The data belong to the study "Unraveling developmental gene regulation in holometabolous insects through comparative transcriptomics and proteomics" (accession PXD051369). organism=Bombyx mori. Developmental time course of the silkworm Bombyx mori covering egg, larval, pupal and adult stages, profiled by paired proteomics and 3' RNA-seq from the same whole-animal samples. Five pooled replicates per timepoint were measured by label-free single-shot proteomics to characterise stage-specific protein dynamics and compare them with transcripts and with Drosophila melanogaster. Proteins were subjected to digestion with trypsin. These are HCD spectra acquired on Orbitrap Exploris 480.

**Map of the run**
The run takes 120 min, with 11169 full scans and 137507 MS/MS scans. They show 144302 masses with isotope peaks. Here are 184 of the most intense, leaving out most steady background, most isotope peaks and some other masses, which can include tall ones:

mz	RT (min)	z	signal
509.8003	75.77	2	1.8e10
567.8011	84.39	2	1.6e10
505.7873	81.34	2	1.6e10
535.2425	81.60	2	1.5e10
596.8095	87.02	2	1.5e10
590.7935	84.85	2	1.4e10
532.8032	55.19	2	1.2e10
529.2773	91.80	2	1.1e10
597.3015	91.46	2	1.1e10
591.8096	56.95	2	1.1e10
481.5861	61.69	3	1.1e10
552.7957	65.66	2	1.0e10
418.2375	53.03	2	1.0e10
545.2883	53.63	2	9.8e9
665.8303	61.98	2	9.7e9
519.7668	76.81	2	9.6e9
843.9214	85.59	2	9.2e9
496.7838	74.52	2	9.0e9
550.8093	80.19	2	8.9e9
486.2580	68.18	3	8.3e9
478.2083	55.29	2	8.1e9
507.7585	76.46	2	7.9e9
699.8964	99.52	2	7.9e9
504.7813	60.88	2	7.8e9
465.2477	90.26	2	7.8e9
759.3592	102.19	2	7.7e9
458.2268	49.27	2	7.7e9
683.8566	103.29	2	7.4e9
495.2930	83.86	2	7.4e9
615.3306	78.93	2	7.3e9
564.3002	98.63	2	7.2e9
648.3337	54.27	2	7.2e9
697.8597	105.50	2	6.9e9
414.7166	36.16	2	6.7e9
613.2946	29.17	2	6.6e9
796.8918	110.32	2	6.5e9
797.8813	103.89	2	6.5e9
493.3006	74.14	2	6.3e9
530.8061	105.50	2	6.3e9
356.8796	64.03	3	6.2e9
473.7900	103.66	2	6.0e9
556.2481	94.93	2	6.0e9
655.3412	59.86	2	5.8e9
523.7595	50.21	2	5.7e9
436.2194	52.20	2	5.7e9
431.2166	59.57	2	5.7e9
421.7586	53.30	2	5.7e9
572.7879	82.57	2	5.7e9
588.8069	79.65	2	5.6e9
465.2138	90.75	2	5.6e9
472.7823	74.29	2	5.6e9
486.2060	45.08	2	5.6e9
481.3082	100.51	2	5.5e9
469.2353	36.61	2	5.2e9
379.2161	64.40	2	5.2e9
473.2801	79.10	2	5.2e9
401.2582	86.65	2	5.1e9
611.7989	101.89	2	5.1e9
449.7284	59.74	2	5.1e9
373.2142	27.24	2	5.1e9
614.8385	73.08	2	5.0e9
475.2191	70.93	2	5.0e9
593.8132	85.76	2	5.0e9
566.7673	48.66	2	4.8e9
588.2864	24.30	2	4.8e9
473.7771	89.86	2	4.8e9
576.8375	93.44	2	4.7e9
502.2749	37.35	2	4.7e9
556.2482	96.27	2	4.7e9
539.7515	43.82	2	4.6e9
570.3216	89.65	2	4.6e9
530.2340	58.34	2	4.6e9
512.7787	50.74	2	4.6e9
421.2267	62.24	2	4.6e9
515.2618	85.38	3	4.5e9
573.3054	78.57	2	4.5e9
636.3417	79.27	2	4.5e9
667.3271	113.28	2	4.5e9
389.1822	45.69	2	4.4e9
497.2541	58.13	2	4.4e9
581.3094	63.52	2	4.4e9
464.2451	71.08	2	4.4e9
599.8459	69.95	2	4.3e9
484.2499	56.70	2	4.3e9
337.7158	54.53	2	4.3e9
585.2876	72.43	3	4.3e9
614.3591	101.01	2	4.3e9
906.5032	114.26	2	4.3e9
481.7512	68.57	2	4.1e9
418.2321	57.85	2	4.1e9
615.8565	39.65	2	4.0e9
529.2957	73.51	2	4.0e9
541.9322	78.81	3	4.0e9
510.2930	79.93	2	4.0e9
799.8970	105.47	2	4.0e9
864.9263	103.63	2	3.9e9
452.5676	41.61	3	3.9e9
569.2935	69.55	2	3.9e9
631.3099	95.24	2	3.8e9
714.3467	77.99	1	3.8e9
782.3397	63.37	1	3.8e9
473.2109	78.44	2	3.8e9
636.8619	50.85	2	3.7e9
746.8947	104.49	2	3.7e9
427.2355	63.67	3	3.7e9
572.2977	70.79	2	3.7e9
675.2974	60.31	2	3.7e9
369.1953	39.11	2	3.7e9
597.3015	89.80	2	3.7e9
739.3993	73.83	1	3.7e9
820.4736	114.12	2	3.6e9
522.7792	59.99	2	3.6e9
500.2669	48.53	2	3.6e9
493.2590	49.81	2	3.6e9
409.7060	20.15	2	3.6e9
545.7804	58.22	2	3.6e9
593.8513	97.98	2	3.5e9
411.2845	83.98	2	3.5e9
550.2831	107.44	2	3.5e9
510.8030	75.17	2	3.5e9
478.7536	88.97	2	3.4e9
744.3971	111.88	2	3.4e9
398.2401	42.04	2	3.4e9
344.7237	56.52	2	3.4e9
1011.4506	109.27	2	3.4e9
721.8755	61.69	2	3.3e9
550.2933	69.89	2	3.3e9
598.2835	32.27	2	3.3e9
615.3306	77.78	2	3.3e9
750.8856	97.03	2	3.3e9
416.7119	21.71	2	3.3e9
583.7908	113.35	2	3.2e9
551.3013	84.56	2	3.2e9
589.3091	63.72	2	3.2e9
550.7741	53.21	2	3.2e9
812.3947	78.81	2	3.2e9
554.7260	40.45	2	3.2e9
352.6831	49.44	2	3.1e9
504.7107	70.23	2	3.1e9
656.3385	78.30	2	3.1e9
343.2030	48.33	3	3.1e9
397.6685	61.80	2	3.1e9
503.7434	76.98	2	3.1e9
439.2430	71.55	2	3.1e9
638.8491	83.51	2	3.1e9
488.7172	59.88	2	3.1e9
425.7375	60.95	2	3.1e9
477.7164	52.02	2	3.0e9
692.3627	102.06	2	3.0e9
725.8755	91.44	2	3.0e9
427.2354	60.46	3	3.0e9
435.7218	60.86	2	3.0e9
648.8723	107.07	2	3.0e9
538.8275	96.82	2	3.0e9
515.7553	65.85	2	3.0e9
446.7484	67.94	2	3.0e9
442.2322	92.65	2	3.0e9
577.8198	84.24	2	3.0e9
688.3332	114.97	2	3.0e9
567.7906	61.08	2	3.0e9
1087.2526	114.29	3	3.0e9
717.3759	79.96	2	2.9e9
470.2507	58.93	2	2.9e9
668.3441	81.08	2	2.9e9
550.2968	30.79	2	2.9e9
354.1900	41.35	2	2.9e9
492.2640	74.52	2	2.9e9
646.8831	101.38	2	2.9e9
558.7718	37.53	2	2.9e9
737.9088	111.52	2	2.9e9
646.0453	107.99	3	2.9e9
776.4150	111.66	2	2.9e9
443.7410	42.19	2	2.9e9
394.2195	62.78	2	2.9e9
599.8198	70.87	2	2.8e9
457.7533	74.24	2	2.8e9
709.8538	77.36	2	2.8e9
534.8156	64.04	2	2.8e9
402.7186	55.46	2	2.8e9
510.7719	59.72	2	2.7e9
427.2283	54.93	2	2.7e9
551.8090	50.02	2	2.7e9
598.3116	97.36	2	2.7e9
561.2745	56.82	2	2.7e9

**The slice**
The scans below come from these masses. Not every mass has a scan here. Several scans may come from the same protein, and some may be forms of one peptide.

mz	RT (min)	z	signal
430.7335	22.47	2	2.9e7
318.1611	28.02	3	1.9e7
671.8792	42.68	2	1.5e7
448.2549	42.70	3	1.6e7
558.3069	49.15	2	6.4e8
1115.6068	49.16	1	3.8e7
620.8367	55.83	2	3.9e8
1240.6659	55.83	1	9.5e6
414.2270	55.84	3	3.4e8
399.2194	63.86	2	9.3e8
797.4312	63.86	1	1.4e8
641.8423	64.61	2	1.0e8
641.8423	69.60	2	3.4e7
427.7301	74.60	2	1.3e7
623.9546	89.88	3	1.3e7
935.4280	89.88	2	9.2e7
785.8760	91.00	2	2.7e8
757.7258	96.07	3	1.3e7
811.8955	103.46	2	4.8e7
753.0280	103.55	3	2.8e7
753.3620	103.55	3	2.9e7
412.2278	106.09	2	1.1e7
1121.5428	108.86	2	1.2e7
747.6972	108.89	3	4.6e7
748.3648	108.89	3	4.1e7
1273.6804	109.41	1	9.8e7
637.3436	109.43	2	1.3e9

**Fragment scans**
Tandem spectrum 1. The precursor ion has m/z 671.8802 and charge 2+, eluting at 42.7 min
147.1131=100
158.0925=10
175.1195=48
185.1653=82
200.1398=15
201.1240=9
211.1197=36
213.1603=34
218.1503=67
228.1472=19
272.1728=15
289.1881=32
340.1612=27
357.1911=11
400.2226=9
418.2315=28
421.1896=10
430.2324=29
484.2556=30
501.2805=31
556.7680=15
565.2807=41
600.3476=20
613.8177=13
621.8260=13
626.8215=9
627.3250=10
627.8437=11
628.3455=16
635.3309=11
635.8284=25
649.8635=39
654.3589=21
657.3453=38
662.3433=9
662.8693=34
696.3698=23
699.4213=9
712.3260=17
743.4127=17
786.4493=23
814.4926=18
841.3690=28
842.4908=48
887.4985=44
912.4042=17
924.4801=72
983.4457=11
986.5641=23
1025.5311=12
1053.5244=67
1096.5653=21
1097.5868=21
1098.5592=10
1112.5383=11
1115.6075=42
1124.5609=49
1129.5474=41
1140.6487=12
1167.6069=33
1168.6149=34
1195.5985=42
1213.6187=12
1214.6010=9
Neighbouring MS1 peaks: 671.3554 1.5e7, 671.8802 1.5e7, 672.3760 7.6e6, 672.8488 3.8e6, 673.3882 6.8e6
Labelled peaks: 175.1195 is y(1)+ | 501.2805 is y(5)+ | 600.3476 is y(6)+ | 699.4213 is y(7)+ | 786.4493 is y(8)+ | 887.4985 is y(9)+ | 986.5641 is y(10)+ | 1115.6075 is y(11)+ | 228.1472 is b(2)+ | 357.1911 is b(3)+ | 743.4127 is b(7)+ | 1097.5868 is b(11)+ | 158.0925 is y(1)-NH3+ | 484.2556 is y(5)-NH3+ | 627.8437 is y(12)-NH3++ | 211.1197 is b(2)-NH3+ | 340.1612 is b(3)-NH3+ | 662.8693 is p-H2O++ | 628.3455 is y(12)-NH3++ isotope
Putative peptide: AREVTSVVPTGAR
How sure: probable, 90%
Alternative assignments: nothing close
From: tyrosinase (A0A8R2R5Q3)
Further peaks fit a co-eluting peptide: IVPRDDLDEAAK [z=2] - 147.1131 is y(1)+ | 213.1603 is b(2)+ | 218.1503 is y(2)+ | 289.1881 is y(3)+ | 418.2315 is y(4)+ | 696.3698 is b(6)+ | 924.4801 is b(8)+ | 1053.5244 is b(9)+ | 1124.5609 is b(10)+ | 1129.5474 is y(10)+ | 1195.5985 is b(11)+

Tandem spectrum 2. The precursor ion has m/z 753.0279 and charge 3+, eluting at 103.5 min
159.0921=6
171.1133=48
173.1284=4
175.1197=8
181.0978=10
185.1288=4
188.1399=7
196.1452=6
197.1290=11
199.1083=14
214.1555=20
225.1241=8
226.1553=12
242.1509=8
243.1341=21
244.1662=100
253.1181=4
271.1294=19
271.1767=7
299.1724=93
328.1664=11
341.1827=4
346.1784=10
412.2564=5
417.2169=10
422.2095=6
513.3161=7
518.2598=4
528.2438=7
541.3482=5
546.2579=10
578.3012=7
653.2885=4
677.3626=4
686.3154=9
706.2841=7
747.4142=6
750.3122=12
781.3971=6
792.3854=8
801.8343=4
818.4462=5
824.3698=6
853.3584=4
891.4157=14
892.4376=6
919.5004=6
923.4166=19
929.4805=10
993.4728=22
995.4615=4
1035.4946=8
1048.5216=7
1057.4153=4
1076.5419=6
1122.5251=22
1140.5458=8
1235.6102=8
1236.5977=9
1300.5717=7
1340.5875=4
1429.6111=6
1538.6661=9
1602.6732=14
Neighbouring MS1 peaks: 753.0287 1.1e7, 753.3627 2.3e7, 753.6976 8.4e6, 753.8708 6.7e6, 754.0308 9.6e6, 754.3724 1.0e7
Labelled peaks: 244.1662 is y(2)+ | 781.3971 is y(6)+ | 993.4728 is y(8)+ | 1140.5458 is y(9)+ | 1300.5717 is y(10)+ | 1429.6111 is y(11)+ | 824.3698 is y(13)++ | 923.4166 is y(15)++ | 171.1133 is b(2)+ | 299.1724 is b(3)+ | 412.2564 is b(4)+ | 226.1553 is y(2)-H2O+ | 341.1827 is y(3)-H2O+ | 929.4805 is y(8)-CH4SO+ | 1076.5419 is y(9)-CH4SO+ | 1122.5251 is y(9)-H2O+ | 891.4157 is y(15)-CH4SO++ | 271.1767 is a(3)+ | 181.0978 is PT-H2O internal | 199.1083 is PT internal | 214.1555 is LQ-CO internal | 242.1509 is LQ internal | 328.1664 is PTF-H2O internal | 346.1784 is PTF internal | 417.2169 is PTFA internal | 546.2579 is PTFAE internal | 706.2841 is PTFAEC[+57.0215] internal | 750.3122 is PDKFM[+15.9949]D internal
Putative peptide: GLQIPTFAEC[+57.0215]FPDKFM[+15.9949]DPK
How sure: confident, 99%
Alternative assignments: nothing close
From: tyrosinase (A0A8R2R5Q3)

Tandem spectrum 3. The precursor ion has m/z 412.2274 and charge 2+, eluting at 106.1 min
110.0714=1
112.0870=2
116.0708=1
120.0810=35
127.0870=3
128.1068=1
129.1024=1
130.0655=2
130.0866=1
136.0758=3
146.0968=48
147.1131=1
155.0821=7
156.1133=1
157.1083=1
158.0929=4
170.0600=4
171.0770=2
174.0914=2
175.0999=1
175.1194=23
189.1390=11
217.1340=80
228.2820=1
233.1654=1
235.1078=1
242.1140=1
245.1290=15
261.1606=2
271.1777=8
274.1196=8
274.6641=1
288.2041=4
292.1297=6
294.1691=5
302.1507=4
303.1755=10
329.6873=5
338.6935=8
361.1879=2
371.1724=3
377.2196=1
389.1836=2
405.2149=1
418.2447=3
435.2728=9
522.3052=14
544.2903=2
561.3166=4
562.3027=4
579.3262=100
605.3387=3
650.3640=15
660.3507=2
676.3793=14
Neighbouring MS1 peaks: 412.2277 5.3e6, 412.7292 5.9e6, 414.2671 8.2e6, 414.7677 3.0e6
Labelled peaks: 175.1194 is y(1)+ | 288.2041 is y(2)+ | 435.2728 is y(3)+ | 522.3052 is y(4)+ | 579.3262 is y(5)+ | 650.3640 is y(6)+ | 174.0914 is b(1)+ | 245.1290 is b(2)+ | 302.1507 is b(3)+ | 389.1836 is b(4)+ | 157.1083 is y(1)-H2O+ | 158.0929 is y(1)-NH3+ | 271.1777 is y(2)-NH3+ | 418.2447 is y(3)-NH3+ | 561.3166 is y(5)-H2O+ | 562.3027 is y(5)-NH3+ | 371.1724 is b(4)-H2O+ | 146.0968 is a(1)+ | 217.1340 is a(2)+ | 361.1879 is a(4)+ | 233.1654 is FL-CO internal | 235.1078 is SF internal | 261.1606 is FL internal | 274.1196 is GSF-H2O internal | 292.1297 is GSF internal | 405.2149 is GSFL internal | 112.0870 is imm R-NH3 | 120.0810 is imm F
Putative peptide: [+26.0157]-FAGSFLR
How sure: probable, 85%
Alternative assignments: nothing close
From: tyrosinase (A0A8R2R5Q3)

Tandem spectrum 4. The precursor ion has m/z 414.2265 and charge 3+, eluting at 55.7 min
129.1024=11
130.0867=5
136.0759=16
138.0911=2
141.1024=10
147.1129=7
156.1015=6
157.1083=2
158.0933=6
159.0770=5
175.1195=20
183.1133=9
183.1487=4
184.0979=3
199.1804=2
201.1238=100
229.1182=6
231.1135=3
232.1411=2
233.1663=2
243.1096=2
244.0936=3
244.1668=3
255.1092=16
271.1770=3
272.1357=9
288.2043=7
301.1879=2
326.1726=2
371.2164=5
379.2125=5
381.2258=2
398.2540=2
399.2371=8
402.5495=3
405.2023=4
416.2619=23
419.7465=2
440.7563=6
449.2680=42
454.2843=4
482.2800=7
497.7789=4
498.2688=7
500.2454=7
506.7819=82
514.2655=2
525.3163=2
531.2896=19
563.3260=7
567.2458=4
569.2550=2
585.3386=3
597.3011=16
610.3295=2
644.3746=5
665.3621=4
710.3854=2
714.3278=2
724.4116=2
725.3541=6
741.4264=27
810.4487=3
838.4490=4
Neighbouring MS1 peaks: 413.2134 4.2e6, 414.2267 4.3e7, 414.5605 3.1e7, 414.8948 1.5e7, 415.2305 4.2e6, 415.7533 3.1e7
Labelled peaks: 175.1195 is y(1)+ | 288.2043 is y(2)+ | 416.2619 is y(3)+ | 531.2896 is y(4)+ | 644.3746 is y(5)+ | 741.4264 is y(6)+ | 371.2164 is y(6)++ | 449.2680 is y(7)++ | 506.7819 is y(8)++ | 563.3260 is y(9)++ | 229.1182 is b(2)+ | 500.2454 is b(4)+ | 597.3011 is b(5)+ | 710.3854 is b(6)+ | 157.1083 is y(1)-H2O+ | 158.0933 is y(1)-NH3+ | 271.1770 is y(2)-NH3+ | 398.2540 is y(3)-H2O+ | 399.2371 is y(3)-NH3+ | 514.2655 is y(4)-NH3+ | 440.7563 is y(7)-NH3++ | 497.7789 is y(8)-H2O++ | 498.2688 is y(8)-NH3++ | 201.1238 is a(2)+ | 244.0936 is DQ internal | 272.1357 is DR internal | 326.1726 is PID internal
Putative peptide: DLDRPIDQIR
How sure: confident, 99%
Alternative assignments: nothing close
From: tyrosinase (A0A8R2R5Q3)

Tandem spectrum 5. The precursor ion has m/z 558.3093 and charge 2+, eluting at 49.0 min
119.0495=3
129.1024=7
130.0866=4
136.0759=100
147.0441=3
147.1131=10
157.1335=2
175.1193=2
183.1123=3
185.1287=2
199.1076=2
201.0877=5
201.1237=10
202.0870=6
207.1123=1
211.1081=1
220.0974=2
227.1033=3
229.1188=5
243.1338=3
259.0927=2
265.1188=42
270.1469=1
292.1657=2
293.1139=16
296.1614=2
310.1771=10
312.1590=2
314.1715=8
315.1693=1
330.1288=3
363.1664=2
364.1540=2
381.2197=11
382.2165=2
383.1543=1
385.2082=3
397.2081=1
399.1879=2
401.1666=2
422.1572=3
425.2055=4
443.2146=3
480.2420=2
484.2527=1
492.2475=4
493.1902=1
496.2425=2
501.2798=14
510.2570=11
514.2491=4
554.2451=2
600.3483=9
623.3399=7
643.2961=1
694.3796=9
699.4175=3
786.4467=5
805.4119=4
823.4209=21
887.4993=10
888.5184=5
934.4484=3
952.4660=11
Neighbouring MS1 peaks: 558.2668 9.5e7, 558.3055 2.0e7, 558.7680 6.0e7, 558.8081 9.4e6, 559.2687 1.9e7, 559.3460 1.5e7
Compared with scan 1, the neutral mass is about 227.14 Da lighter. Shared peaks include that scan's y(1)+, y(5)+, y(6)+, y(7)+, y(8)+ and y(9)+.
Labelled peaks: 175.1193 is y(1)+ | 501.2798 is y(5)+ | 600.3483 is y(6)+ | 699.4175 is y(7)+ | 786.4467 is y(8)+ | 887.4993 is y(9)+ | 229.1188 is b(2)+ | 484.2527 is y(5)-NH3+ | 292.1657 is y(6)-NH3++ | 211.1081 is b(2)-H2O+ | 312.1590 is b(3)-H2O+ | 399.1879 is b(4)-H2O+ | 694.3796 is b(7)-H2O+ | 201.1237 is a(2)+
Putative peptide: EVTSVVPTGAR
How sure: confident, 99%
Alternative assignments: nothing close
From: tyrosinase (A0A8R2R5Q3)

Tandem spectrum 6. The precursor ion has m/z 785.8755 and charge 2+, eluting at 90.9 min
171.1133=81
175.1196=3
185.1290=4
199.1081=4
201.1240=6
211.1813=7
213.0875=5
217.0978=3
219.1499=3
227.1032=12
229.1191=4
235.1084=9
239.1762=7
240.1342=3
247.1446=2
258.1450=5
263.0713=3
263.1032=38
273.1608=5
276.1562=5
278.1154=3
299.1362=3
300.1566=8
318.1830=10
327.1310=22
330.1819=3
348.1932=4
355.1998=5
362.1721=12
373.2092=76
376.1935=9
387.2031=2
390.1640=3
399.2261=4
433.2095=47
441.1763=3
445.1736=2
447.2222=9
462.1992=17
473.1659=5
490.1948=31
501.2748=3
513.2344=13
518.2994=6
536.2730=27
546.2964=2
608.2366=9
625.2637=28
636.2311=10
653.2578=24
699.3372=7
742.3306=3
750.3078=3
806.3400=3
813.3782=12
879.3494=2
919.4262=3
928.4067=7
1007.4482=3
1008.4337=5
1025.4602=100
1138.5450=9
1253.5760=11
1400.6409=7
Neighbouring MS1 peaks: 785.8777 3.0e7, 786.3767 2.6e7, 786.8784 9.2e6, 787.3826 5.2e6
Labelled peaks: 276.1562 is y(2)+ | 373.2092 is y(3)+ | 536.2730 is y(4)+ | 699.3372 is y(5)+ | 813.3782 is y(6)+ | 928.4067 is y(7)+ | 1025.4602 is y(8)+ | 513.2344 is y(8)++ | 1138.5450 is y(9)+ | 1253.5760 is y(10)+ | 1400.6409 is y(11)+ | 171.1133 is b(2)+ | 318.1830 is b(3)+ | 433.2095 is b(4)+ | 546.2964 is b(5)+ | 258.1450 is y(2)-H2O+ | 355.1998 is y(3)-H2O+ | 1007.4482 is y(8)-H2O+ | 1008.4337 is y(8)-NH3+ | 518.2994 is a(5)+ | 199.1081 is PE-CO internal | 201.1240 is DI-CO internal | 213.0875 is PD internal | 219.1499 is VF-CO internal | 227.1032 is PE internal | 229.1191 is DI internal | 235.1084 is FD-CO internal | 247.1446 is VF internal | 263.1032 is FD internal | 278.1154 is NY internal | 327.1310 is PDN internal | 362.1721 is VFD internal | 390.1640 is YPE internal | 441.1763 is NYY internal | 490.1948 is PDNY internal | 653.2578 is PDNYY internal | 750.3078 is PDNYYP internal
Putative peptide: AVFDIPDNYYPEK
How sure: confident, 99%
Alternative assignments: nothing close
From: tyrosinase (A0A8R2R5Q3)

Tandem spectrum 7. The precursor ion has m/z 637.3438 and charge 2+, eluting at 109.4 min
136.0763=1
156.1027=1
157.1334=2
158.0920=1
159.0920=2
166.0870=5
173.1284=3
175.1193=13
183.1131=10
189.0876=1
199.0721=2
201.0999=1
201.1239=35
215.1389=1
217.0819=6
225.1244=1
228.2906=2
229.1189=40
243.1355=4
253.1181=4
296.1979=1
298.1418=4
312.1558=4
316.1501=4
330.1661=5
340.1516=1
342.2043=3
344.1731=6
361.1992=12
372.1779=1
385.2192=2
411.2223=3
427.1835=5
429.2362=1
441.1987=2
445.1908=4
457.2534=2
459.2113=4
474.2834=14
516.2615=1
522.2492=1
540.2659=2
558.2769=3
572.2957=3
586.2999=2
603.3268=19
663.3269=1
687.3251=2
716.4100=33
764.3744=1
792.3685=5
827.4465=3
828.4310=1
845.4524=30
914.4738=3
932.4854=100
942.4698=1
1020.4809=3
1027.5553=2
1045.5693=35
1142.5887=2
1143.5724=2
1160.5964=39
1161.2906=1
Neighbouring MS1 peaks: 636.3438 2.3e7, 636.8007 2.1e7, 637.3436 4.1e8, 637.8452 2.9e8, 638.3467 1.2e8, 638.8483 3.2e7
Labelled peaks: 175.1193 is y(1)+ | 361.1992 is y(2)+ | 474.2834 is y(3)+ | 603.3268 is y(4)+ | 716.4100 is y(5)+ | 845.4524 is y(6)+ | 932.4854 is y(7)+ | 1045.5693 is y(8)+ | 1160.5964 is y(9)+ | 229.1189 is b(2)+ | 342.2043 is b(3)+ | 429.2362 is b(4)+ | 558.2769 is b(5)+ | 158.0920 is y(1)-NH3+ | 344.1731 is y(2)-NH3+ | 457.2534 is y(3)-NH3+ | 586.2999 is y(4)-NH3+ | 827.4465 is y(6)-H2O+ | 828.4310 is y(6)-NH3+ | 914.4738 is y(7)-H2O+ | 1027.5553 is y(8)-H2O+ | 1142.5887 is y(9)-H2O+ | 1143.5724 is y(9)-NH3+ | 411.2223 is b(4)-H2O+ | 540.2659 is b(5)-H2O+ | 201.1239 is a(2)+ | 189.0876 is SE-CO internal | 199.0721 is SE-H2O internal | 215.1389 is EL-CO internal | 217.0819 is SE internal | 225.1244 is EL-H2O internal | 243.1355 is EL internal | 298.1418 is DIS-H2O internal | 312.1558 is ISE-H2O internal | 316.1501 is DIS internal | 330.1661 is ISE internal | 372.1779 is ELE internal | 445.1908 is DISE internal | 459.2113 is SELE internal | 159.0920 is imm W
Putative peptide: IDISELEIWR
How sure: confident, 99%
Alternative assignments: nothing close
From: tyrosinase (A0A8R2R5Q3)

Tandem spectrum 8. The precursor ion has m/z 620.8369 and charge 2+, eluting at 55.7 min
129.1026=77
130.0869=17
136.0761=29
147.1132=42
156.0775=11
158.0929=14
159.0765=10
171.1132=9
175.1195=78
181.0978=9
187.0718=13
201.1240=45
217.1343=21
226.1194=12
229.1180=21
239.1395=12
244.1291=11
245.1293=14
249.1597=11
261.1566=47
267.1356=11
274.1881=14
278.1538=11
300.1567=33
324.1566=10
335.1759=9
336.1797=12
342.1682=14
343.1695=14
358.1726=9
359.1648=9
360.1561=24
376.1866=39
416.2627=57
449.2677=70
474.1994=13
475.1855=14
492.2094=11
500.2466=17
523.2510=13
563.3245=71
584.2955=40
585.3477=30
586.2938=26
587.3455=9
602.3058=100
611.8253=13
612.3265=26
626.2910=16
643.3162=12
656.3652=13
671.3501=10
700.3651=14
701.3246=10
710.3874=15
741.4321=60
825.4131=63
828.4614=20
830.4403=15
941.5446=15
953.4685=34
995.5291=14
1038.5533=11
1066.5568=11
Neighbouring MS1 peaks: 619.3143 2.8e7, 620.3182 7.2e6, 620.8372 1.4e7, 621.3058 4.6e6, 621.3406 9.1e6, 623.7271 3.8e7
The same neutral mass as scan 4, in a different charge state and at about the same time. The peaks in common include scan 4's b(2)+, b(4)+, b(6)+, y(1)+, y(3)+, y(6)+, y(7)++ and y(9)++.
Labelled peaks: 175.1195 is y(1)+ | 416.2627 is y(3)+ | 741.4321 is y(6)+ | 449.2677 is y(7)++ | 563.3245 is y(9)++ | 229.1180 is b(2)+ | 500.2466 is b(4)+ | 710.3874 is b(6)+ | 825.4131 is b(7)+ | 953.4685 is b(8)+ | 1066.5568 is b(9)+ | 158.0929 is y(1)-NH3+ | 995.5291 is y(8)-NH3+ | 201.1240 is a(2)+ | 612.3265 is p-NH3++
Putative peptide: DLDRPIDQIR
How sure: confident, 99%
Alternative assignments: nothing close
From: tyrosinase (A0A8R2R5Q3)

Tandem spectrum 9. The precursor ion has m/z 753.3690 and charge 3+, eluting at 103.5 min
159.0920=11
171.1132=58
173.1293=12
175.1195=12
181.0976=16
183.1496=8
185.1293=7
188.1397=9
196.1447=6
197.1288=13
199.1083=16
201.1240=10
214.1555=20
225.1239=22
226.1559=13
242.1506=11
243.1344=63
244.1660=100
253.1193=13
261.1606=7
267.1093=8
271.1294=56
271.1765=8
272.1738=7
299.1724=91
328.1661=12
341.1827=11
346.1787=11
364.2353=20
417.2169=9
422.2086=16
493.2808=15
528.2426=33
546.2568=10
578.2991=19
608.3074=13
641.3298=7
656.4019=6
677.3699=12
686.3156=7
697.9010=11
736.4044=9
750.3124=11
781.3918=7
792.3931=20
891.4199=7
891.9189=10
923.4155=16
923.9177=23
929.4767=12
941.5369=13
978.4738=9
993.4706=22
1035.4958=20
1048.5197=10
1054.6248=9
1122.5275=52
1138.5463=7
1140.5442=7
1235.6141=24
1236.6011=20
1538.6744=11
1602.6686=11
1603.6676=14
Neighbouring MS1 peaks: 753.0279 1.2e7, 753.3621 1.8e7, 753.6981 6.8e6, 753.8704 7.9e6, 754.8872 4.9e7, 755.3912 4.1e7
Labelled peaks: 244.1660 is y(2)+ | 781.3918 is y(6)+ | 993.4706 is y(8)+ | 1140.5442 is y(9)+ | 923.4155 is y(15)++ | 171.1132 is b(2)+ | 299.1724 is b(3)+ | 226.1559 is y(2)-H2O+ | 341.1827 is y(3)-H2O+ | 929.4767 is y(8)-CH4SO+ | 1122.5275 is y(9)-H2O+ | 891.4199 is y(15)-CH4SO++ | 271.1765 is a(3)+ | 328.1661 is PTF-H2O internal | 346.1787 is PTF internal | 417.2169 is PTFA internal | 546.2568 is PTFAE internal | 750.3124 is PDKFM[+15.9949]D internal | 891.9189 is y(15)-CH4SO++ isotope | 923.9177 is y(15)++ isotope
Putative peptide: GLQIPTFAEC[+57.0215]FPDKFM[+15.9949]DPK selected as M+1
How sure: probable, 85%
Alternative assignments: nothing close
From: tyrosinase (A0A8R2R5Q3)

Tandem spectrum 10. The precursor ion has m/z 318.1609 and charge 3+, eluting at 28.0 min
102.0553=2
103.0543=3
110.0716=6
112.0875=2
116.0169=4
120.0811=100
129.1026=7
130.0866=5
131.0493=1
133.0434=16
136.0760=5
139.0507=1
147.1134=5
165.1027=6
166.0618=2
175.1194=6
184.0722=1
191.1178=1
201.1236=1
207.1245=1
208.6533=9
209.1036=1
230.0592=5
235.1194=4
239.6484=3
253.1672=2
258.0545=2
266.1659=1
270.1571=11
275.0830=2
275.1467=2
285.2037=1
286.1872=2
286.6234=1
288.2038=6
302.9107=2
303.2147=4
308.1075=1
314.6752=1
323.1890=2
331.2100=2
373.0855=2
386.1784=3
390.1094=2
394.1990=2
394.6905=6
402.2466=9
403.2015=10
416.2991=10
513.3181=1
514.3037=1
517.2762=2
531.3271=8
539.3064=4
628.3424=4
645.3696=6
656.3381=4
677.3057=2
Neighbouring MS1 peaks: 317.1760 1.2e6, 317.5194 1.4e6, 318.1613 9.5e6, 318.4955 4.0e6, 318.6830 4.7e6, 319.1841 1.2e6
Labelled peaks: 147.1134 is y(1)+ | 303.2147 is y(2)+ | 416.2991 is y(3)+ | 208.6533 is y(3)++ | 531.3271 is y(4)+ | 266.1659 is y(4)++ | 645.3696 is y(5)+ | 323.1890 is y(5)++ | 403.2015 is y(6)++ | 308.1075 is b(2)+ | 129.1026 is y(1)-H2O+ | 130.0866 is y(1)-NH3+ | 285.2037 is y(2)-H2O+ | 286.1872 is y(2)-NH3+ | 513.3181 is y(4)-H2O+ | 514.3037 is y(4)-NH3+ | 628.3424 is y(5)-NH3+ | 314.6752 is y(5)-NH3++ | 394.1990 is y(6)-H2O++ | 394.6905 is y(6)-NH3++ | 275.0830 is C[+57.0215]N internal | 390.1094 is C[+57.0215]ND internal | 112.0875 is imm R-NH3 | 120.0811 is imm F | 133.0434 is imm C(cam)
Putative peptide: FC[+57.0215]NDLRK
How sure: confident, 99%
Alternative assignments: nothing close
From: tyrosinase (A0A8R2R5Q3)

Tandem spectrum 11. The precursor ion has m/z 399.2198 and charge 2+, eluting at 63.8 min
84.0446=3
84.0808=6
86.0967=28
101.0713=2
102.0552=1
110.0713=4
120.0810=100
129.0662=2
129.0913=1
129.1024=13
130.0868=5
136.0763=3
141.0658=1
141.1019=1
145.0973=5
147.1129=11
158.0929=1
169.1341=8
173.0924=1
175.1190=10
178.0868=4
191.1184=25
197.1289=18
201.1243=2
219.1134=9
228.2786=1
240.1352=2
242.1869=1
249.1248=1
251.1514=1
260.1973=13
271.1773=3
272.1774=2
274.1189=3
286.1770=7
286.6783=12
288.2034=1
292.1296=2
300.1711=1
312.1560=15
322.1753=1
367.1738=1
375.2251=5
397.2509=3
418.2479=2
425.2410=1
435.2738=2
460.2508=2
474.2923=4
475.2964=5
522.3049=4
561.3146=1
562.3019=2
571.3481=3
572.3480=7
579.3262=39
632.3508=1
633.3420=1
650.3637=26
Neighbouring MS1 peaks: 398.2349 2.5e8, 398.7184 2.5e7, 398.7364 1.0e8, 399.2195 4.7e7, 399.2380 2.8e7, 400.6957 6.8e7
Against scan 3, this peptide measures about 26.02 Da lighter. Shared peaks include scan 3's y(1)+, y(2)+, y(3)+, y(4)+, y(5)+ and y(6)+. Moved by the same mass: that scan's b(2)+ to 219.1134.
Labelled peaks: 175.1190 is y(1)+ | 288.2034 is y(2)+ | 435.2738 is y(3)+ | 522.3049 is y(4)+ | 579.3262 is y(5)+ | 650.3637 is y(6)+ | 219.1134 is b(2)+ | 158.0929 is y(1)-NH3+ | 271.1773 is y(2)-NH3+ | 418.2479 is y(3)-NH3+ | 561.3146 is y(5)-H2O+ | 562.3019 is y(5)-NH3+ | 632.3508 is y(6)-H2O+ | 633.3420 is y(6)-NH3+ | 191.1184 is a(2)+ | 101.0713 is AG-CO internal | 129.0662 is AG internal | 274.1189 is GSF-H2O internal | 292.1296 is GSF internal | 86.0967 is imm L/I | 120.0810 is imm F
Putative peptide: FAGSFLR
How sure: confident, 99%
Alternative assignments: nothing close
From: tyrosinase (A0A8R2R5Q3)

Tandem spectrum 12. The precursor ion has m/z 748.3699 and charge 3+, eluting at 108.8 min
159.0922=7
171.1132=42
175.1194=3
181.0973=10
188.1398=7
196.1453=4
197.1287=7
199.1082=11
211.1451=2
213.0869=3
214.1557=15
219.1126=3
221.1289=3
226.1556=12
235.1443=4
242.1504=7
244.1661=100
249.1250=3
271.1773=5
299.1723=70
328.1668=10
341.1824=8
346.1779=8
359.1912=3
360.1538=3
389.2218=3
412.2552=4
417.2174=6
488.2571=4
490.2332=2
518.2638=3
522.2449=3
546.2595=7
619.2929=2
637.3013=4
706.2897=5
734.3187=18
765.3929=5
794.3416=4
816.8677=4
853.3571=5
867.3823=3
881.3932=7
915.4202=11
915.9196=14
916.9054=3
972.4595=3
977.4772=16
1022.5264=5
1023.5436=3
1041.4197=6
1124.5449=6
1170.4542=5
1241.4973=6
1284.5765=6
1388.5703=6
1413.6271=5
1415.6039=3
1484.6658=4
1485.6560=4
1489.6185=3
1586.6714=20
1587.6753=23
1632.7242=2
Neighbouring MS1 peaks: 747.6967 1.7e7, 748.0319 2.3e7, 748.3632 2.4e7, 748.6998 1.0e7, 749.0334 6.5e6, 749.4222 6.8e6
Labelled peaks: 244.1661 is y(2)+ | 359.1912 is y(3)+ | 490.2332 is y(4)+ | 637.3013 is y(5)+ | 765.3929 is y(6)+ | 977.4772 is y(8)+ | 1124.5449 is y(9)+ | 1284.5765 is y(10)+ | 1413.6271 is y(11)+ | 1484.6658 is y(12)+ | 915.4202 is y(15)++ | 171.1132 is b(2)+ | 299.1723 is b(3)+ | 412.2552 is b(4)+ | 226.1556 is y(2)-H2O+ | 341.1824 is y(3)-H2O+ | 619.2929 is y(5)-H2O+ | 734.3187 is y(12)-NH3++ | 271.1773 is a(3)+ | 181.0973 is PT-H2O internal | 199.1082 is PT internal | 211.1451 is IP internal | 213.0869 is PD internal | 214.1557 is LQ-CO internal | 219.1126 is FA internal | 221.1289 is TF-CO internal | 242.1504 is LQ internal | 249.1250 is TF internal | 328.1668 is PTF-H2O internal | 346.1779 is PTF internal | 360.1538 is FPD internal | 546.2595 is PTFAE internal | 706.2897 is PTFAEC[+57.0215] internal | 915.9196 is y(15)++ isotope
Putative peptide: GLQIPTFAEC[+57.0215]FPDKFMDPK selected as M+2
How sure: probable, 90%
Alternative assignments: nothing close
From: tyrosinase (A0A8R2R5Q3)

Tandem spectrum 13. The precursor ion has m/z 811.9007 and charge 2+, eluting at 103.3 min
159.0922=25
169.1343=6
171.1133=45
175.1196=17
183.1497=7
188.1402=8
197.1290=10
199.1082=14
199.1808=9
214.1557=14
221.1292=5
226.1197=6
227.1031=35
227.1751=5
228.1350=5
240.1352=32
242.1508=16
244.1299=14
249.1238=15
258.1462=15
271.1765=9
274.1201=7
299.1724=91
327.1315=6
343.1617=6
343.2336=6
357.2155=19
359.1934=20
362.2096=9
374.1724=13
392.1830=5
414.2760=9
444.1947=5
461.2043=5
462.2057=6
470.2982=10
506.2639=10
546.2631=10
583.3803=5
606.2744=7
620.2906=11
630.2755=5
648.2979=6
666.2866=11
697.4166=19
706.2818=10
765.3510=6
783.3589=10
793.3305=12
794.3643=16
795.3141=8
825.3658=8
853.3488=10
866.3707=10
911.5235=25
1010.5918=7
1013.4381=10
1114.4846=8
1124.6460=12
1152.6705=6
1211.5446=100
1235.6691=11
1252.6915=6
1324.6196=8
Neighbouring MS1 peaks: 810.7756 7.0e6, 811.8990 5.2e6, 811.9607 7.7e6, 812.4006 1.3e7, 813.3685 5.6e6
Against scan 2, this peptide measures about 634.28 Da lighter. Shared peaks include that scan's b(2)+ and b(3)+. Shifted by that mass, divided by the ion's charge: that scan's y(8)+ to 359.1934 (y(3)+ here), y(9)+ to 506.2639 (y(4)+ here), y(10)+ to 666.2866 (y(5)+ here), y(15)++ to 606.2744 (y(10)++ here).
Labelled peaks: 359.1934 is y(3)+ | 506.2639 is y(4)+ | 666.2866 is y(5)+ | 866.3707 is y(7)+ | 1013.4381 is y(8)+ | 1114.4846 is y(9)+ | 1211.5446 is y(10)+ | 606.2744 is y(10)++ | 1324.6196 is y(11)+ | 171.1133 is b(2)+ | 299.1724 is b(3)+ | 244.1299 is y(2)-H2O+ | 271.1765 is a(3)+
Putative peptide: GLQIPTFAEC[+57.0215]FPDK
How sure: confident, 99%
Alternative assignments: nothing close
From: tyrosinase (A0A8R2R5Q3)

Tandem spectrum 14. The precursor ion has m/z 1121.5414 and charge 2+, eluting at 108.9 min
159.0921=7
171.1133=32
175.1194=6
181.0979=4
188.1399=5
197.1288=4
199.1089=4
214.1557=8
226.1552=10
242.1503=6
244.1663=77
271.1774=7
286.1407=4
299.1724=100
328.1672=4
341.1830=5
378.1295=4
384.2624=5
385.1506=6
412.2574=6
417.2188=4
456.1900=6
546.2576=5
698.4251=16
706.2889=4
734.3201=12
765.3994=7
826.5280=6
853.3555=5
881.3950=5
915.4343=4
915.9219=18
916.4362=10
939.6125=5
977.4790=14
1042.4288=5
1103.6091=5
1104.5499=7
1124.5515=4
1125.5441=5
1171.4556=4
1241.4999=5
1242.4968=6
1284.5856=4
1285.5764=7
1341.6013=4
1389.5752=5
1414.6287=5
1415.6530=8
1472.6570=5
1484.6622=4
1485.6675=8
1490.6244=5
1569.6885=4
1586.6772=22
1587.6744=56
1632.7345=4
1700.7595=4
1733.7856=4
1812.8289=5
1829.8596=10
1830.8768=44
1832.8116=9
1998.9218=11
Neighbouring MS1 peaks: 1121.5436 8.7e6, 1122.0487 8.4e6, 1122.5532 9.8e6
Labelled peaks: 244.1663 is y(2)+ | 765.3994 is y(6)+ | 977.4790 is y(8)+ | 1124.5515 is y(9)+ | 1284.5856 is y(10)+ | 1484.6622 is y(12)+ | 171.1133 is b(2)+ | 299.1724 is b(3)+ | 412.2574 is b(4)+ | 226.1552 is y(2)-H2O+ | 341.1830 is y(3)-H2O+ | 734.3201 is y(12)-NH3++ | 271.1774 is a(3)+ | 384.2624 is a(4)+ | 181.0979 is PT-H2O internal | 199.1089 is PT internal | 214.1557 is LQ-CO internal | 242.1503 is LQ internal | 546.2576 is PTFAE internal | 706.2889 is PTFAEC[+57.0215] internal | 1485.6675 is y(12)+ isotope
Putative peptide: GLQIPTFAEC[+57.0215]FPDKFMDPK selected as M+1
How sure: confident, 99%
Alternative assignments: nothing close
From: tyrosinase (A0A8R2R5Q3)

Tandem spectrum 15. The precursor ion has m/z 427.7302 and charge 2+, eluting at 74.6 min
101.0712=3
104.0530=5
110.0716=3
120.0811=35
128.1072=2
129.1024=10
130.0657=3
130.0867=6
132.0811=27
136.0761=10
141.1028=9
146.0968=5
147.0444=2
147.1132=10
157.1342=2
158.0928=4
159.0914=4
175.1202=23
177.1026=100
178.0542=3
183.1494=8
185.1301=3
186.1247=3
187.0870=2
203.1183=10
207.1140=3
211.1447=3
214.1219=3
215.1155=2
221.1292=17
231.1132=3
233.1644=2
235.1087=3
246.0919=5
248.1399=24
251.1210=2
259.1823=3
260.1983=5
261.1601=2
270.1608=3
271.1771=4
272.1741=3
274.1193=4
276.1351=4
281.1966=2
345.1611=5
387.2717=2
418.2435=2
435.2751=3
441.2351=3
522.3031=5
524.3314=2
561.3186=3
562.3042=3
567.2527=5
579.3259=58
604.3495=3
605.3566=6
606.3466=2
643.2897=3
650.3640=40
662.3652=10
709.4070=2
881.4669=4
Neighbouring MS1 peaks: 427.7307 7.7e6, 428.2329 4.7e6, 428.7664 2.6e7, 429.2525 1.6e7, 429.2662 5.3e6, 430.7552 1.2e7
Compared with scan 11, the neutral mass is about 57.02 Da heavier. Recurring here: that scan's y(1)+, y(3)+, y(4)+, y(5)+ and y(6)+. Shifted by that mass: scan 11's b(2)+ to 276.1351.
Labelled peaks: 175.1202 is y(1)+ | 435.2751 is y(3)+ | 522.3031 is y(4)+ | 579.3259 is y(5)+ | 650.3640 is y(6)+ | 276.1351 is b(2)+ | 567.2527 is b(5)+ | 158.0928 is y(1)-NH3+ | 271.1771 is y(2)-NH3+ | 418.2435 is y(3)-NH3+ | 561.3186 is y(5)-H2O+ | 562.3042 is y(5)-NH3+ | 177.1026 is a(1)+ | 248.1399 is a(2)+ | 207.1140 is SF-CO internal | 233.1644 is FL-CO internal | 235.1087 is SF internal | 261.1601 is FL internal | 120.0811 is imm F
Putative peptide: [+57.0215]-FAGSFLR
How sure: probable, 85%
Alternative assignments: nothing close
From: tyrosinase (A0A8R2R5Q3)

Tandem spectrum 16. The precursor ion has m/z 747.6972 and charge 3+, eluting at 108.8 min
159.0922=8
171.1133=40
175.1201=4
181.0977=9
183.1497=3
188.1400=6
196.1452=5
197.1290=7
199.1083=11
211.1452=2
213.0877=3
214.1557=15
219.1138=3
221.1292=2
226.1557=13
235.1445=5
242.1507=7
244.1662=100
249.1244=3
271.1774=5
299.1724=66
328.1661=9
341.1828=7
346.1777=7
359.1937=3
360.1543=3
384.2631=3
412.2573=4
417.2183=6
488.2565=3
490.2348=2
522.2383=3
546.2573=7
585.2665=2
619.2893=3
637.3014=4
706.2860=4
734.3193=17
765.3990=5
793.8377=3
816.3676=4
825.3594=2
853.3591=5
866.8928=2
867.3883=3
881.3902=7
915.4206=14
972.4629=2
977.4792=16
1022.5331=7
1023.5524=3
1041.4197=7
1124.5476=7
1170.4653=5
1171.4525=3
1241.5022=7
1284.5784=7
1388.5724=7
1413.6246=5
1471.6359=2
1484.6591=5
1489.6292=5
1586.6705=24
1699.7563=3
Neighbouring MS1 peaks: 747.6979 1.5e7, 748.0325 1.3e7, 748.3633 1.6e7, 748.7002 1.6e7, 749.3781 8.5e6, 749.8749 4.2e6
Compared with scan 2, this peptide measures about 15.99 Da lighter. The peaks in common include scan 2's b(2)+, b(3)+, b(4)+ and y(2)+. Shifted by that mass: scan 2's y(6)+ to 765.3990, y(8)+ to 977.4792, y(9)+ to 1124.5476, y(10)+ to 1284.5784, y(11)+ to 1413.6246.
Labelled peaks: 244.1662 is y(2)+ | 359.1937 is y(3)+ | 490.2348 is y(4)+ | 637.3014 is y(5)+ | 765.3990 is y(6)+ | 977.4792 is y(8)+ | 1124.5476 is y(9)+ | 1284.5784 is y(10)+ | 1413.6246 is y(11)+ | 1484.6591 is y(12)+ | 816.3676 is y(13)++ | 866.8928 is y(14)++ | 915.4206 is y(15)++ | 171.1133 is b(2)+ | 299.1724 is b(3)+ | 412.2573 is b(4)+ | 226.1557 is y(2)-H2O+ | 341.1828 is y(3)-H2O+ | 619.2893 is y(5)-H2O+ | 734.3193 is y(12)-NH3++ | 271.1774 is a(3)+ | 384.2631 is a(4)+ | 181.0977 is PT-H2O internal | 183.1497 is IP-CO internal | 199.1083 is PT internal | 211.1452 is IP internal | 213.0877 is PD internal | 214.1557 is LQ-CO internal | 219.1138 is FA internal | 221.1292 is TF-CO internal | 242.1507 is LQ internal | 249.1244 is TF internal | 328.1661 is PTF-H2O internal | 346.1777 is PTF internal | 360.1543 is FPD internal | 522.2383 is DKFM internal | 546.2573 is PTFAE internal | 706.2860 is PTFAEC[+57.0215] internal | 867.3883 is y(14)++ isotope
Putative peptide: GLQIPTFAEC[+57.0215]FPDKFMDPK
How sure: confident, 99%
Alternative assignments: nothing close
From: tyrosinase (A0A8R2R5Q3)

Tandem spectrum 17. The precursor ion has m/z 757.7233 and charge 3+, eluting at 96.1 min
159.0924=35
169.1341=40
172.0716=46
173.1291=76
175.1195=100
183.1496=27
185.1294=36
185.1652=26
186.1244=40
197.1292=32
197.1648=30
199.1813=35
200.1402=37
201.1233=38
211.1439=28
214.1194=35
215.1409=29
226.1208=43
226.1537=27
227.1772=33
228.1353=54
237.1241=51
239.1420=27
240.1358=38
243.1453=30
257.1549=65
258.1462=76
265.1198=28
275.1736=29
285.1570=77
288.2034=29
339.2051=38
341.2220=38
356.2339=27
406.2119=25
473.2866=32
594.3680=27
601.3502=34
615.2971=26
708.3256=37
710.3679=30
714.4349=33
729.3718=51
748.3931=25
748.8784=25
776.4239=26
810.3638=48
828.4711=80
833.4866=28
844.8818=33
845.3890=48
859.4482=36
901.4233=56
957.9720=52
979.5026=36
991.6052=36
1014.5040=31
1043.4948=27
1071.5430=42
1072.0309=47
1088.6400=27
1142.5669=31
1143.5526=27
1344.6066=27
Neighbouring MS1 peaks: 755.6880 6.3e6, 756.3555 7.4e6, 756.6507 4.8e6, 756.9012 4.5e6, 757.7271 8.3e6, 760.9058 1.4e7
Labelled peaks: 275.1736 is y(2)+ | 406.2119 is y(3)+ | 810.3638 is y(6)+ | 844.8818 is y(13)++ | 901.4233 is y(14)++ | 957.9720 is y(15)++ | 1014.5040 is y(16)++ | 1071.5430 is y(17)++ | 243.1453 is b(2)+ | 356.2339 is b(3)+ | 859.4482 is b(14)++ | 258.1462 is y(2)-NH3+ | 226.1208 is b(2)-NH3+ | 339.2051 is b(3)-NH3+ | 226.1537 is b(4)-H2O++ | 845.3890 is y(13)++ isotope
Putative peptide: KNLLLFFDRPSEPC[+57.0215]FMQK selected as M+1
How sure: confident, 99%
Alternative assignments: nothing close
From: tyrosinase (A0A8R2R5Q3)

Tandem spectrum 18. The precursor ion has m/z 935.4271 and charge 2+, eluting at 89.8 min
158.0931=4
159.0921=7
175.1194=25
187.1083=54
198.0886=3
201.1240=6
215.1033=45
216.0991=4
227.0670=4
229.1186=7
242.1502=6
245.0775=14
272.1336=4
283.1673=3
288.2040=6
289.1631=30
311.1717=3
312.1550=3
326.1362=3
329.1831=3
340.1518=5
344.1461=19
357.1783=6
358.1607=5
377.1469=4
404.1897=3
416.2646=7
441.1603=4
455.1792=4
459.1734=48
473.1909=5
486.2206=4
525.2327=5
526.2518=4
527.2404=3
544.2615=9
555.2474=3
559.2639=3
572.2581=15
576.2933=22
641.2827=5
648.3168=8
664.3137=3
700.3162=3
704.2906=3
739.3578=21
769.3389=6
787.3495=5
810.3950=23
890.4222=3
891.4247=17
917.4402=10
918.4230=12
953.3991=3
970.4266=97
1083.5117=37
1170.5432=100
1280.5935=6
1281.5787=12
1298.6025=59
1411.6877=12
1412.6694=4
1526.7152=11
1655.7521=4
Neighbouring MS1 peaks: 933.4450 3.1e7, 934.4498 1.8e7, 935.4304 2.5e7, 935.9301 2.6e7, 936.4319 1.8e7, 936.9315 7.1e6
Labelled peaks: 175.1194 is y(1)+ | 288.2040 is y(2)+ | 416.2646 is y(3)+ | 576.2933 is y(4)+ | 739.3578 is y(5)+ | 810.3950 is y(6)+ | 970.4266 is y(7)+ | 1083.5117 is y(8)+ | 1170.5432 is y(9)+ | 1298.6025 is y(10)+ | 1411.6877 is y(11)+ | 1526.7152 is y(12)+ | 1655.7521 is y(13)+ | 215.1033 is b(2)+ | 344.1461 is b(3)+ | 459.1734 is b(4)+ | 572.2581 is b(5)+ | 700.3162 is b(6)+ | 787.3495 is b(7)+ | 158.0931 is y(1)-NH3+ | 559.2639 is y(4)-NH3+ | 953.3991 is y(7)-NH3+ | 1280.5935 is y(10)-H2O+ | 1281.5787 is y(10)-NH3+ | 326.1362 is b(3)-H2O+ | 441.1603 is b(4)-H2O+ | 769.3389 is b(7)-H2O+ | 187.1083 is a(2)+ | 544.2615 is a(5)+ | 198.0886 is QS-H2O internal | 201.1240 is SI internal | 216.0991 is QS internal | 227.0670 is ED-H2O internal | 229.1186 is VE internal | 242.1502 is LQ internal | 245.0775 is ED internal | 311.1717 is LQS-H2O internal | 329.1831 is LQS internal | 340.1518 is EDL-H2O internal | 357.1783 is DLQ internal | 358.1607 is EDL internal | 486.2206 is EDLQ internal
Putative peptide: DVEDLQSIC[+57.0215]AYC[+57.0215]QLR
How sure: confident, 99%
Alternative assignments: nothing close
From: tyrosinase (A0A8R2R5Q3)

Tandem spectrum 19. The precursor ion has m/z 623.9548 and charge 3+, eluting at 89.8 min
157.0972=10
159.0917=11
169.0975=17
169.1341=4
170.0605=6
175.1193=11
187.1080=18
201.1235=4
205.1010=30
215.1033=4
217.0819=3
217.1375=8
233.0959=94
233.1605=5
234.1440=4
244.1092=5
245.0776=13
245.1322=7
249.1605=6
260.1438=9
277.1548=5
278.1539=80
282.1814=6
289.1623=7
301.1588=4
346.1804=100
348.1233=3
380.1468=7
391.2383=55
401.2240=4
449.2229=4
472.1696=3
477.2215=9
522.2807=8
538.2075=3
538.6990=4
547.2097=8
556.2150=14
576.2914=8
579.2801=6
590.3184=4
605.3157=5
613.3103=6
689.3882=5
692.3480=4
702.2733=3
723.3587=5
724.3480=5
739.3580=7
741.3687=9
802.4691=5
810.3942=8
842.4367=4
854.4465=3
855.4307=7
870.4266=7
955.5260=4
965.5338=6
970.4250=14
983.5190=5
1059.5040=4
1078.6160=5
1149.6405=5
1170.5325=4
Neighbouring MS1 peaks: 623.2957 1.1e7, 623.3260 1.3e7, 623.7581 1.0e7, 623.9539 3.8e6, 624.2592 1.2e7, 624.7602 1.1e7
Same neutral mass as scan 18, in a different charge state and at about the same time. Recurring here: that scan's b(2)+, y(1)+, y(4)+, y(5)+, y(6)+, y(7)+ and y(9)+.
Labelled peaks: 175.1193 is y(1)+ | 576.2914 is y(4)+ | 739.3580 is y(5)+ | 810.3942 is y(6)+ | 970.4250 is y(7)+ | 1170.5325 is y(9)+ | 215.1033 is b(2)+ | 187.1080 is a(2)+
Putative peptide: DVEDLQSIC[+57.0215]AYC[+57.0215]QLR
How sure: probable, 90%
Alternative assignments: nothing close
From: tyrosinase (A0A8R2R5Q3)

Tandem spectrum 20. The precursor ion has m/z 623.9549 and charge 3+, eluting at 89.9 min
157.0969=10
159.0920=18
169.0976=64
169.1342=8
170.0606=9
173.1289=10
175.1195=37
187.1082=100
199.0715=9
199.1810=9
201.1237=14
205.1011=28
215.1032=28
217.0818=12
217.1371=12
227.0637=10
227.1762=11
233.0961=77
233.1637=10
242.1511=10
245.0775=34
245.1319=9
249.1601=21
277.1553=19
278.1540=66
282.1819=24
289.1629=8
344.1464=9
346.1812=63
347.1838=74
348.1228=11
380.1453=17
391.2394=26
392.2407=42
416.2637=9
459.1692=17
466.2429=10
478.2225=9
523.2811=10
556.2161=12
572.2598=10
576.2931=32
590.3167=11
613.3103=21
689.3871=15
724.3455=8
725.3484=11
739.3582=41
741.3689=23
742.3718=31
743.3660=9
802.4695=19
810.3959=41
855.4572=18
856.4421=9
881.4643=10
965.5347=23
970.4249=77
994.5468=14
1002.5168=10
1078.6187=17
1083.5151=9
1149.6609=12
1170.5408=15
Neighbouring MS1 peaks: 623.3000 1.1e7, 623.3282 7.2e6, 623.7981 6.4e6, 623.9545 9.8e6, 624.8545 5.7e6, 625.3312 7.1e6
The same precursor as scan 19 and at about the same time. The peaks in common include scan 19's b(2)+, y(1)+, y(4)+, y(5)+, y(6)+, y(7)+ and y(9)+.
Labelled peaks: 175.1195 is y(1)+ | 416.2637 is y(3)+ | 576.2931 is y(4)+ | 739.3582 is y(5)+ | 810.3959 is y(6)+ | 970.4249 is y(7)+ | 1083.5151 is y(8)+ | 1170.5408 is y(9)+ | 215.1032 is b(2)+ | 344.1464 is b(3)+ | 459.1692 is b(4)+ | 572.2598 is b(5)+ | 187.1082 is a(2)+
Putative peptide: DVEDLQSIC[+57.0215]AYC[+57.0215]QLR
How sure: confident, 99%
Alternative assignments: nothing close
From: tyrosinase (A0A8R2R5Q3)

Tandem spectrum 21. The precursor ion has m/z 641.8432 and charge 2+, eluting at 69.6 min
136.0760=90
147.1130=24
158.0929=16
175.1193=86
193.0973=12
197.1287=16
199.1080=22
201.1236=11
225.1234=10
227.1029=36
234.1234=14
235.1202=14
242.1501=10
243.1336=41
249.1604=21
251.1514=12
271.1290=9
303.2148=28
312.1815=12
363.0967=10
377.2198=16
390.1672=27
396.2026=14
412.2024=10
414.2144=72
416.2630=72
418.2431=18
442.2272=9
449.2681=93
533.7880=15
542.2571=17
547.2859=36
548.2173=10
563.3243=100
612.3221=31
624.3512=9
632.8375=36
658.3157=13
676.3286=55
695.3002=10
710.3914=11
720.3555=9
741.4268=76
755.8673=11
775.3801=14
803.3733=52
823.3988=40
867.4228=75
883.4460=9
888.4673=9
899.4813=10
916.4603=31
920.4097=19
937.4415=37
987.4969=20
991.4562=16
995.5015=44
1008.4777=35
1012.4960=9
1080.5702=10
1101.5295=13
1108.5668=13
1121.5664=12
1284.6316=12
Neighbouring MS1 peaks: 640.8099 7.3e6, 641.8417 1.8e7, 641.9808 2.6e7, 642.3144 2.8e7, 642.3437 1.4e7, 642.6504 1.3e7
Against scan 8, the neutral mass is about 42.01 Da heavier. The peaks in common include scan 8's y(1)+, y(3)+, y(6)+, y(7)++ and y(9)++. Moved by the same mass: scan 8's b(2)+ to 271.1290, b(4)+ to 542.2571, b(7)+ to 867.4228, b(9)+ to 1108.5668.
Labelled peaks: 175.1193 is y(1)+ | 416.2630 is y(3)+ | 741.4268 is y(6)+ | 449.2681 is y(7)++ | 563.3243 is y(9)++ | 271.1290 is b(2)+ | 542.2571 is b(4)+ | 867.4228 is b(7)+ | 1108.5668 is b(9)+ | 158.0929 is y(1)-NH3+ | 243.1336 is a(2)+ | 1080.5702 is a(9)+ | 632.8375 is p-H2O++
Putative peptide: [+42.0106]-DLDRPIDQIR
How sure: possible, 60%
Alternative assignments: nothing close
From: tyrosinase (A0A8R2R5Q3), if the peptide is right

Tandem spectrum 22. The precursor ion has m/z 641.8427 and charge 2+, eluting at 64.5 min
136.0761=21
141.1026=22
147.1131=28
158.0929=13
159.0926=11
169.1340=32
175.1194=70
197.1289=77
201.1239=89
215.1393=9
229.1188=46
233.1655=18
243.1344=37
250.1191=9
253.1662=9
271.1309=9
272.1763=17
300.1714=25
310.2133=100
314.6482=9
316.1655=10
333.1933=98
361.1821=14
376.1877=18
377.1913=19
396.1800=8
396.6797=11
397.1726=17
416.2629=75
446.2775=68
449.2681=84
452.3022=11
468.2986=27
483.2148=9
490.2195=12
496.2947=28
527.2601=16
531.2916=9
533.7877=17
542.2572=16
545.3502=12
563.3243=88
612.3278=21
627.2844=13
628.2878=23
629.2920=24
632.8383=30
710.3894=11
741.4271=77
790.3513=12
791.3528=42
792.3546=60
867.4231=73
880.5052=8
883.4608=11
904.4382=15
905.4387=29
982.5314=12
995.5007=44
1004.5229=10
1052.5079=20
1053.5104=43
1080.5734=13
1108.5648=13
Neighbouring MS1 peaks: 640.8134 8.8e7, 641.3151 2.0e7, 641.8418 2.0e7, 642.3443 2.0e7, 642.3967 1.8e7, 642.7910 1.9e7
Compared with scan 8, this peptide measures about 42.01 Da heavier. The peaks in common include that scan's y(1)+, y(3)+, y(6)+, y(7)++ and y(9)++. Moved by the same mass: that scan's b(2)+ to 271.1309, b(4)+ to 542.2572, b(7)+ to 867.4231, b(9)+ to 1108.5648.
Labelled peaks: 175.1194 is y(1)+ | 416.2629 is y(3)+ | 531.2916 is y(4)+ | 741.4271 is y(6)+ | 449.2681 is y(7)++ | 563.3243 is y(9)++ | 271.1309 is b(2)+ | 542.2572 is b(4)+ | 867.4231 is b(7)+ | 1108.5648 is b(9)+ | 158.0929 is y(1)-NH3+ | 880.5052 is y(7)-NH3+ | 243.1344 is a(2)+ | 1080.5734 is a(9)+ | 632.8383 is p-H2O++
Putative peptide: [+42.0106]-DLDRPIDQIR
How sure: likely, 70%
Alternative assignments: nothing close
From: tyrosinase (A0A8R2R5Q3), if the peptide is right

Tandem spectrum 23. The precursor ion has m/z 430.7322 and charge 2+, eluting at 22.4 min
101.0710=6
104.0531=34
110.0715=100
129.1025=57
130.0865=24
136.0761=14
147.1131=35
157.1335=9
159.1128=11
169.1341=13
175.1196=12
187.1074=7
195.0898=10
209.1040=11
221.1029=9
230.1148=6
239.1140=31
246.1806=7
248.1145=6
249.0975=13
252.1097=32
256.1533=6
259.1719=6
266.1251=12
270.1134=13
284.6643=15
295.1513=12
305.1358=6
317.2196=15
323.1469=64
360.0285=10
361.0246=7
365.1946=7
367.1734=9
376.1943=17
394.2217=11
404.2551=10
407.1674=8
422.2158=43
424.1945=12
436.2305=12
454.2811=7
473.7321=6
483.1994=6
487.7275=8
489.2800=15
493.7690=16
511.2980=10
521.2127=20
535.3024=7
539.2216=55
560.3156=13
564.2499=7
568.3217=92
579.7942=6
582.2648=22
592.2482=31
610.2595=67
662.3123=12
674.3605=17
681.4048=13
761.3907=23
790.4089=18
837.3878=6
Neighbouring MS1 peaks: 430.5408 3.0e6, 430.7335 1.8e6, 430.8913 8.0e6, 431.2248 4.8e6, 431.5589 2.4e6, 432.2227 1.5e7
Labelled peaks: 175.1196 is y(1)+ | 376.1943 is y(3)+ | 489.2800 is y(4)+ | 560.3156 is y(5)+ | 674.3605 is y(6)+ | 761.3907 is y(7)+ | 187.1074 is b(2)+ | 159.1128 is a(2)+ | 422.2158 is p-NH3++
Putative peptide: VSNAISNR
How sure: probable, 90%
Alternative assignments: nothing close
From: tyrosinase (A0A8R2R5Q3)
Further peaks fit a co-eluting peptide: HTQGDALGGHAVK [z=3] - 147.1131 is y(1)+ | 239.1140 is b(2)+ | 246.1806 is y(2)+ | 317.2196 is y(3)+ | 367.1734 is b(3)+ | 424.1945 is b(4)+ | 454.2811 is y(4)+ | 511.2980 is y(5)+ | 539.2216 is b(5)+ | 568.3217 is y(6)+ | 610.2595 is b(6)+ | 681.4048 is y(7)+ | 837.3878 is b(9)+

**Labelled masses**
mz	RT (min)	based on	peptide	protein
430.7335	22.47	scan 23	VSNAISNR	tyrosinase (A0A8R2R5Q3)
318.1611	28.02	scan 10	FC[+57.0215]NDLRK	tyrosinase (A0A8R2R5Q3)
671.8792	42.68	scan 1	AREVTSVVPTGAR	tyrosinase (A0A8R2R5Q3)
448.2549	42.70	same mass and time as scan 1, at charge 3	AREVTSVVPTGAR	tyrosinase (A0A8R2R5Q3)
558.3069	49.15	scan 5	EVTSVVPTGAR	tyrosinase (A0A8R2R5Q3)
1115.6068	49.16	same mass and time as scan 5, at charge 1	EVTSVVPTGAR	tyrosinase (A0A8R2R5Q3)
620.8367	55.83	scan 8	DLDRPIDQIR	tyrosinase (A0A8R2R5Q3)
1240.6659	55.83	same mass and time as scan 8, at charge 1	DLDRPIDQIR	tyrosinase (A0A8R2R5Q3)
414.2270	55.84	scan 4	DLDRPIDQIR	tyrosinase (A0A8R2R5Q3)
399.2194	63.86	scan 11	FAGSFLR	tyrosinase (A0A8R2R5Q3)
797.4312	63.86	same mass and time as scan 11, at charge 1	FAGSFLR	tyrosinase (A0A8R2R5Q3)
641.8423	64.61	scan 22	[+42.0106]-DLDRPIDQIR (uncertain)	tyrosinase (A0A8R2R5Q3), if the peptide is right
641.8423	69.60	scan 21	[+42.0106]-DLDRPIDQIR (uncertain)	tyrosinase (A0A8R2R5Q3), if the peptide is right
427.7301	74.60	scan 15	[+57.0215]-FAGSFLR	tyrosinase (A0A8R2R5Q3)
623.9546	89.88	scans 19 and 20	DVEDLQSIC[+57.0215]AYC[+57.0215]QLR	tyrosinase (A0A8R2R5Q3)
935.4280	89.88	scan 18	DVEDLQSIC[+57.0215]AYC[+57.0215]QLR	tyrosinase (A0A8R2R5Q3)
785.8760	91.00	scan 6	AVFDIPDNYYPEK	tyrosinase (A0A8R2R5Q3)
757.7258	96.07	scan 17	KNLLLFFDRPSEPC[+57.0215]FMQK selected as M+1	tyrosinase (A0A8R2R5Q3)
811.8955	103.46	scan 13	GLQIPTFAEC[+57.0215]FPDK	tyrosinase (A0A8R2R5Q3)
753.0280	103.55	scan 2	GLQIPTFAEC[+57.0215]FPDKFM[+15.9949]DPK	tyrosinase (A0A8R2R5Q3)
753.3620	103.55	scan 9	GLQIPTFAEC[+57.0215]FPDKFM[+15.9949]DPK selected as M+1	tyrosinase (A0A8R2R5Q3)
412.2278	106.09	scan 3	[+26.0157]-FAGSFLR	tyrosinase (A0A8R2R5Q3)
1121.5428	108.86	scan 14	GLQIPTFAEC[+57.0215]FPDKFMDPK selected as M+1	tyrosinase (A0A8R2R5Q3)
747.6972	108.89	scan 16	GLQIPTFAEC[+57.0215]FPDKFMDPK	tyrosinase (A0A8R2R5Q3)
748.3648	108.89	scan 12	GLQIPTFAEC[+57.0215]FPDKFMDPK selected as M+2	tyrosinase (A0A8R2R5Q3)
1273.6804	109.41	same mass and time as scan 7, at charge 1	IDISELEIWR	tyrosinase (A0A8R2R5Q3)
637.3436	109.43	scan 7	IDISELEIWR	tyrosinase (A0A8R2R5Q3)

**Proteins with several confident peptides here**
- Scans 1, 2, 3, 4, 5, 6, 7, 8, 9, 10, 11, 12, 13, 14, 15, 16, 17, 18, 19, 20 and 23: 12 peptides of tyrosinase (A0A8R2R5Q3). These scans cover residues 6-23, 28-40, 44-51, 105-119, 141-159, 164-176, 251-257 and 289-315 of its 685 residues. Scans 21 and 22 may belong here too.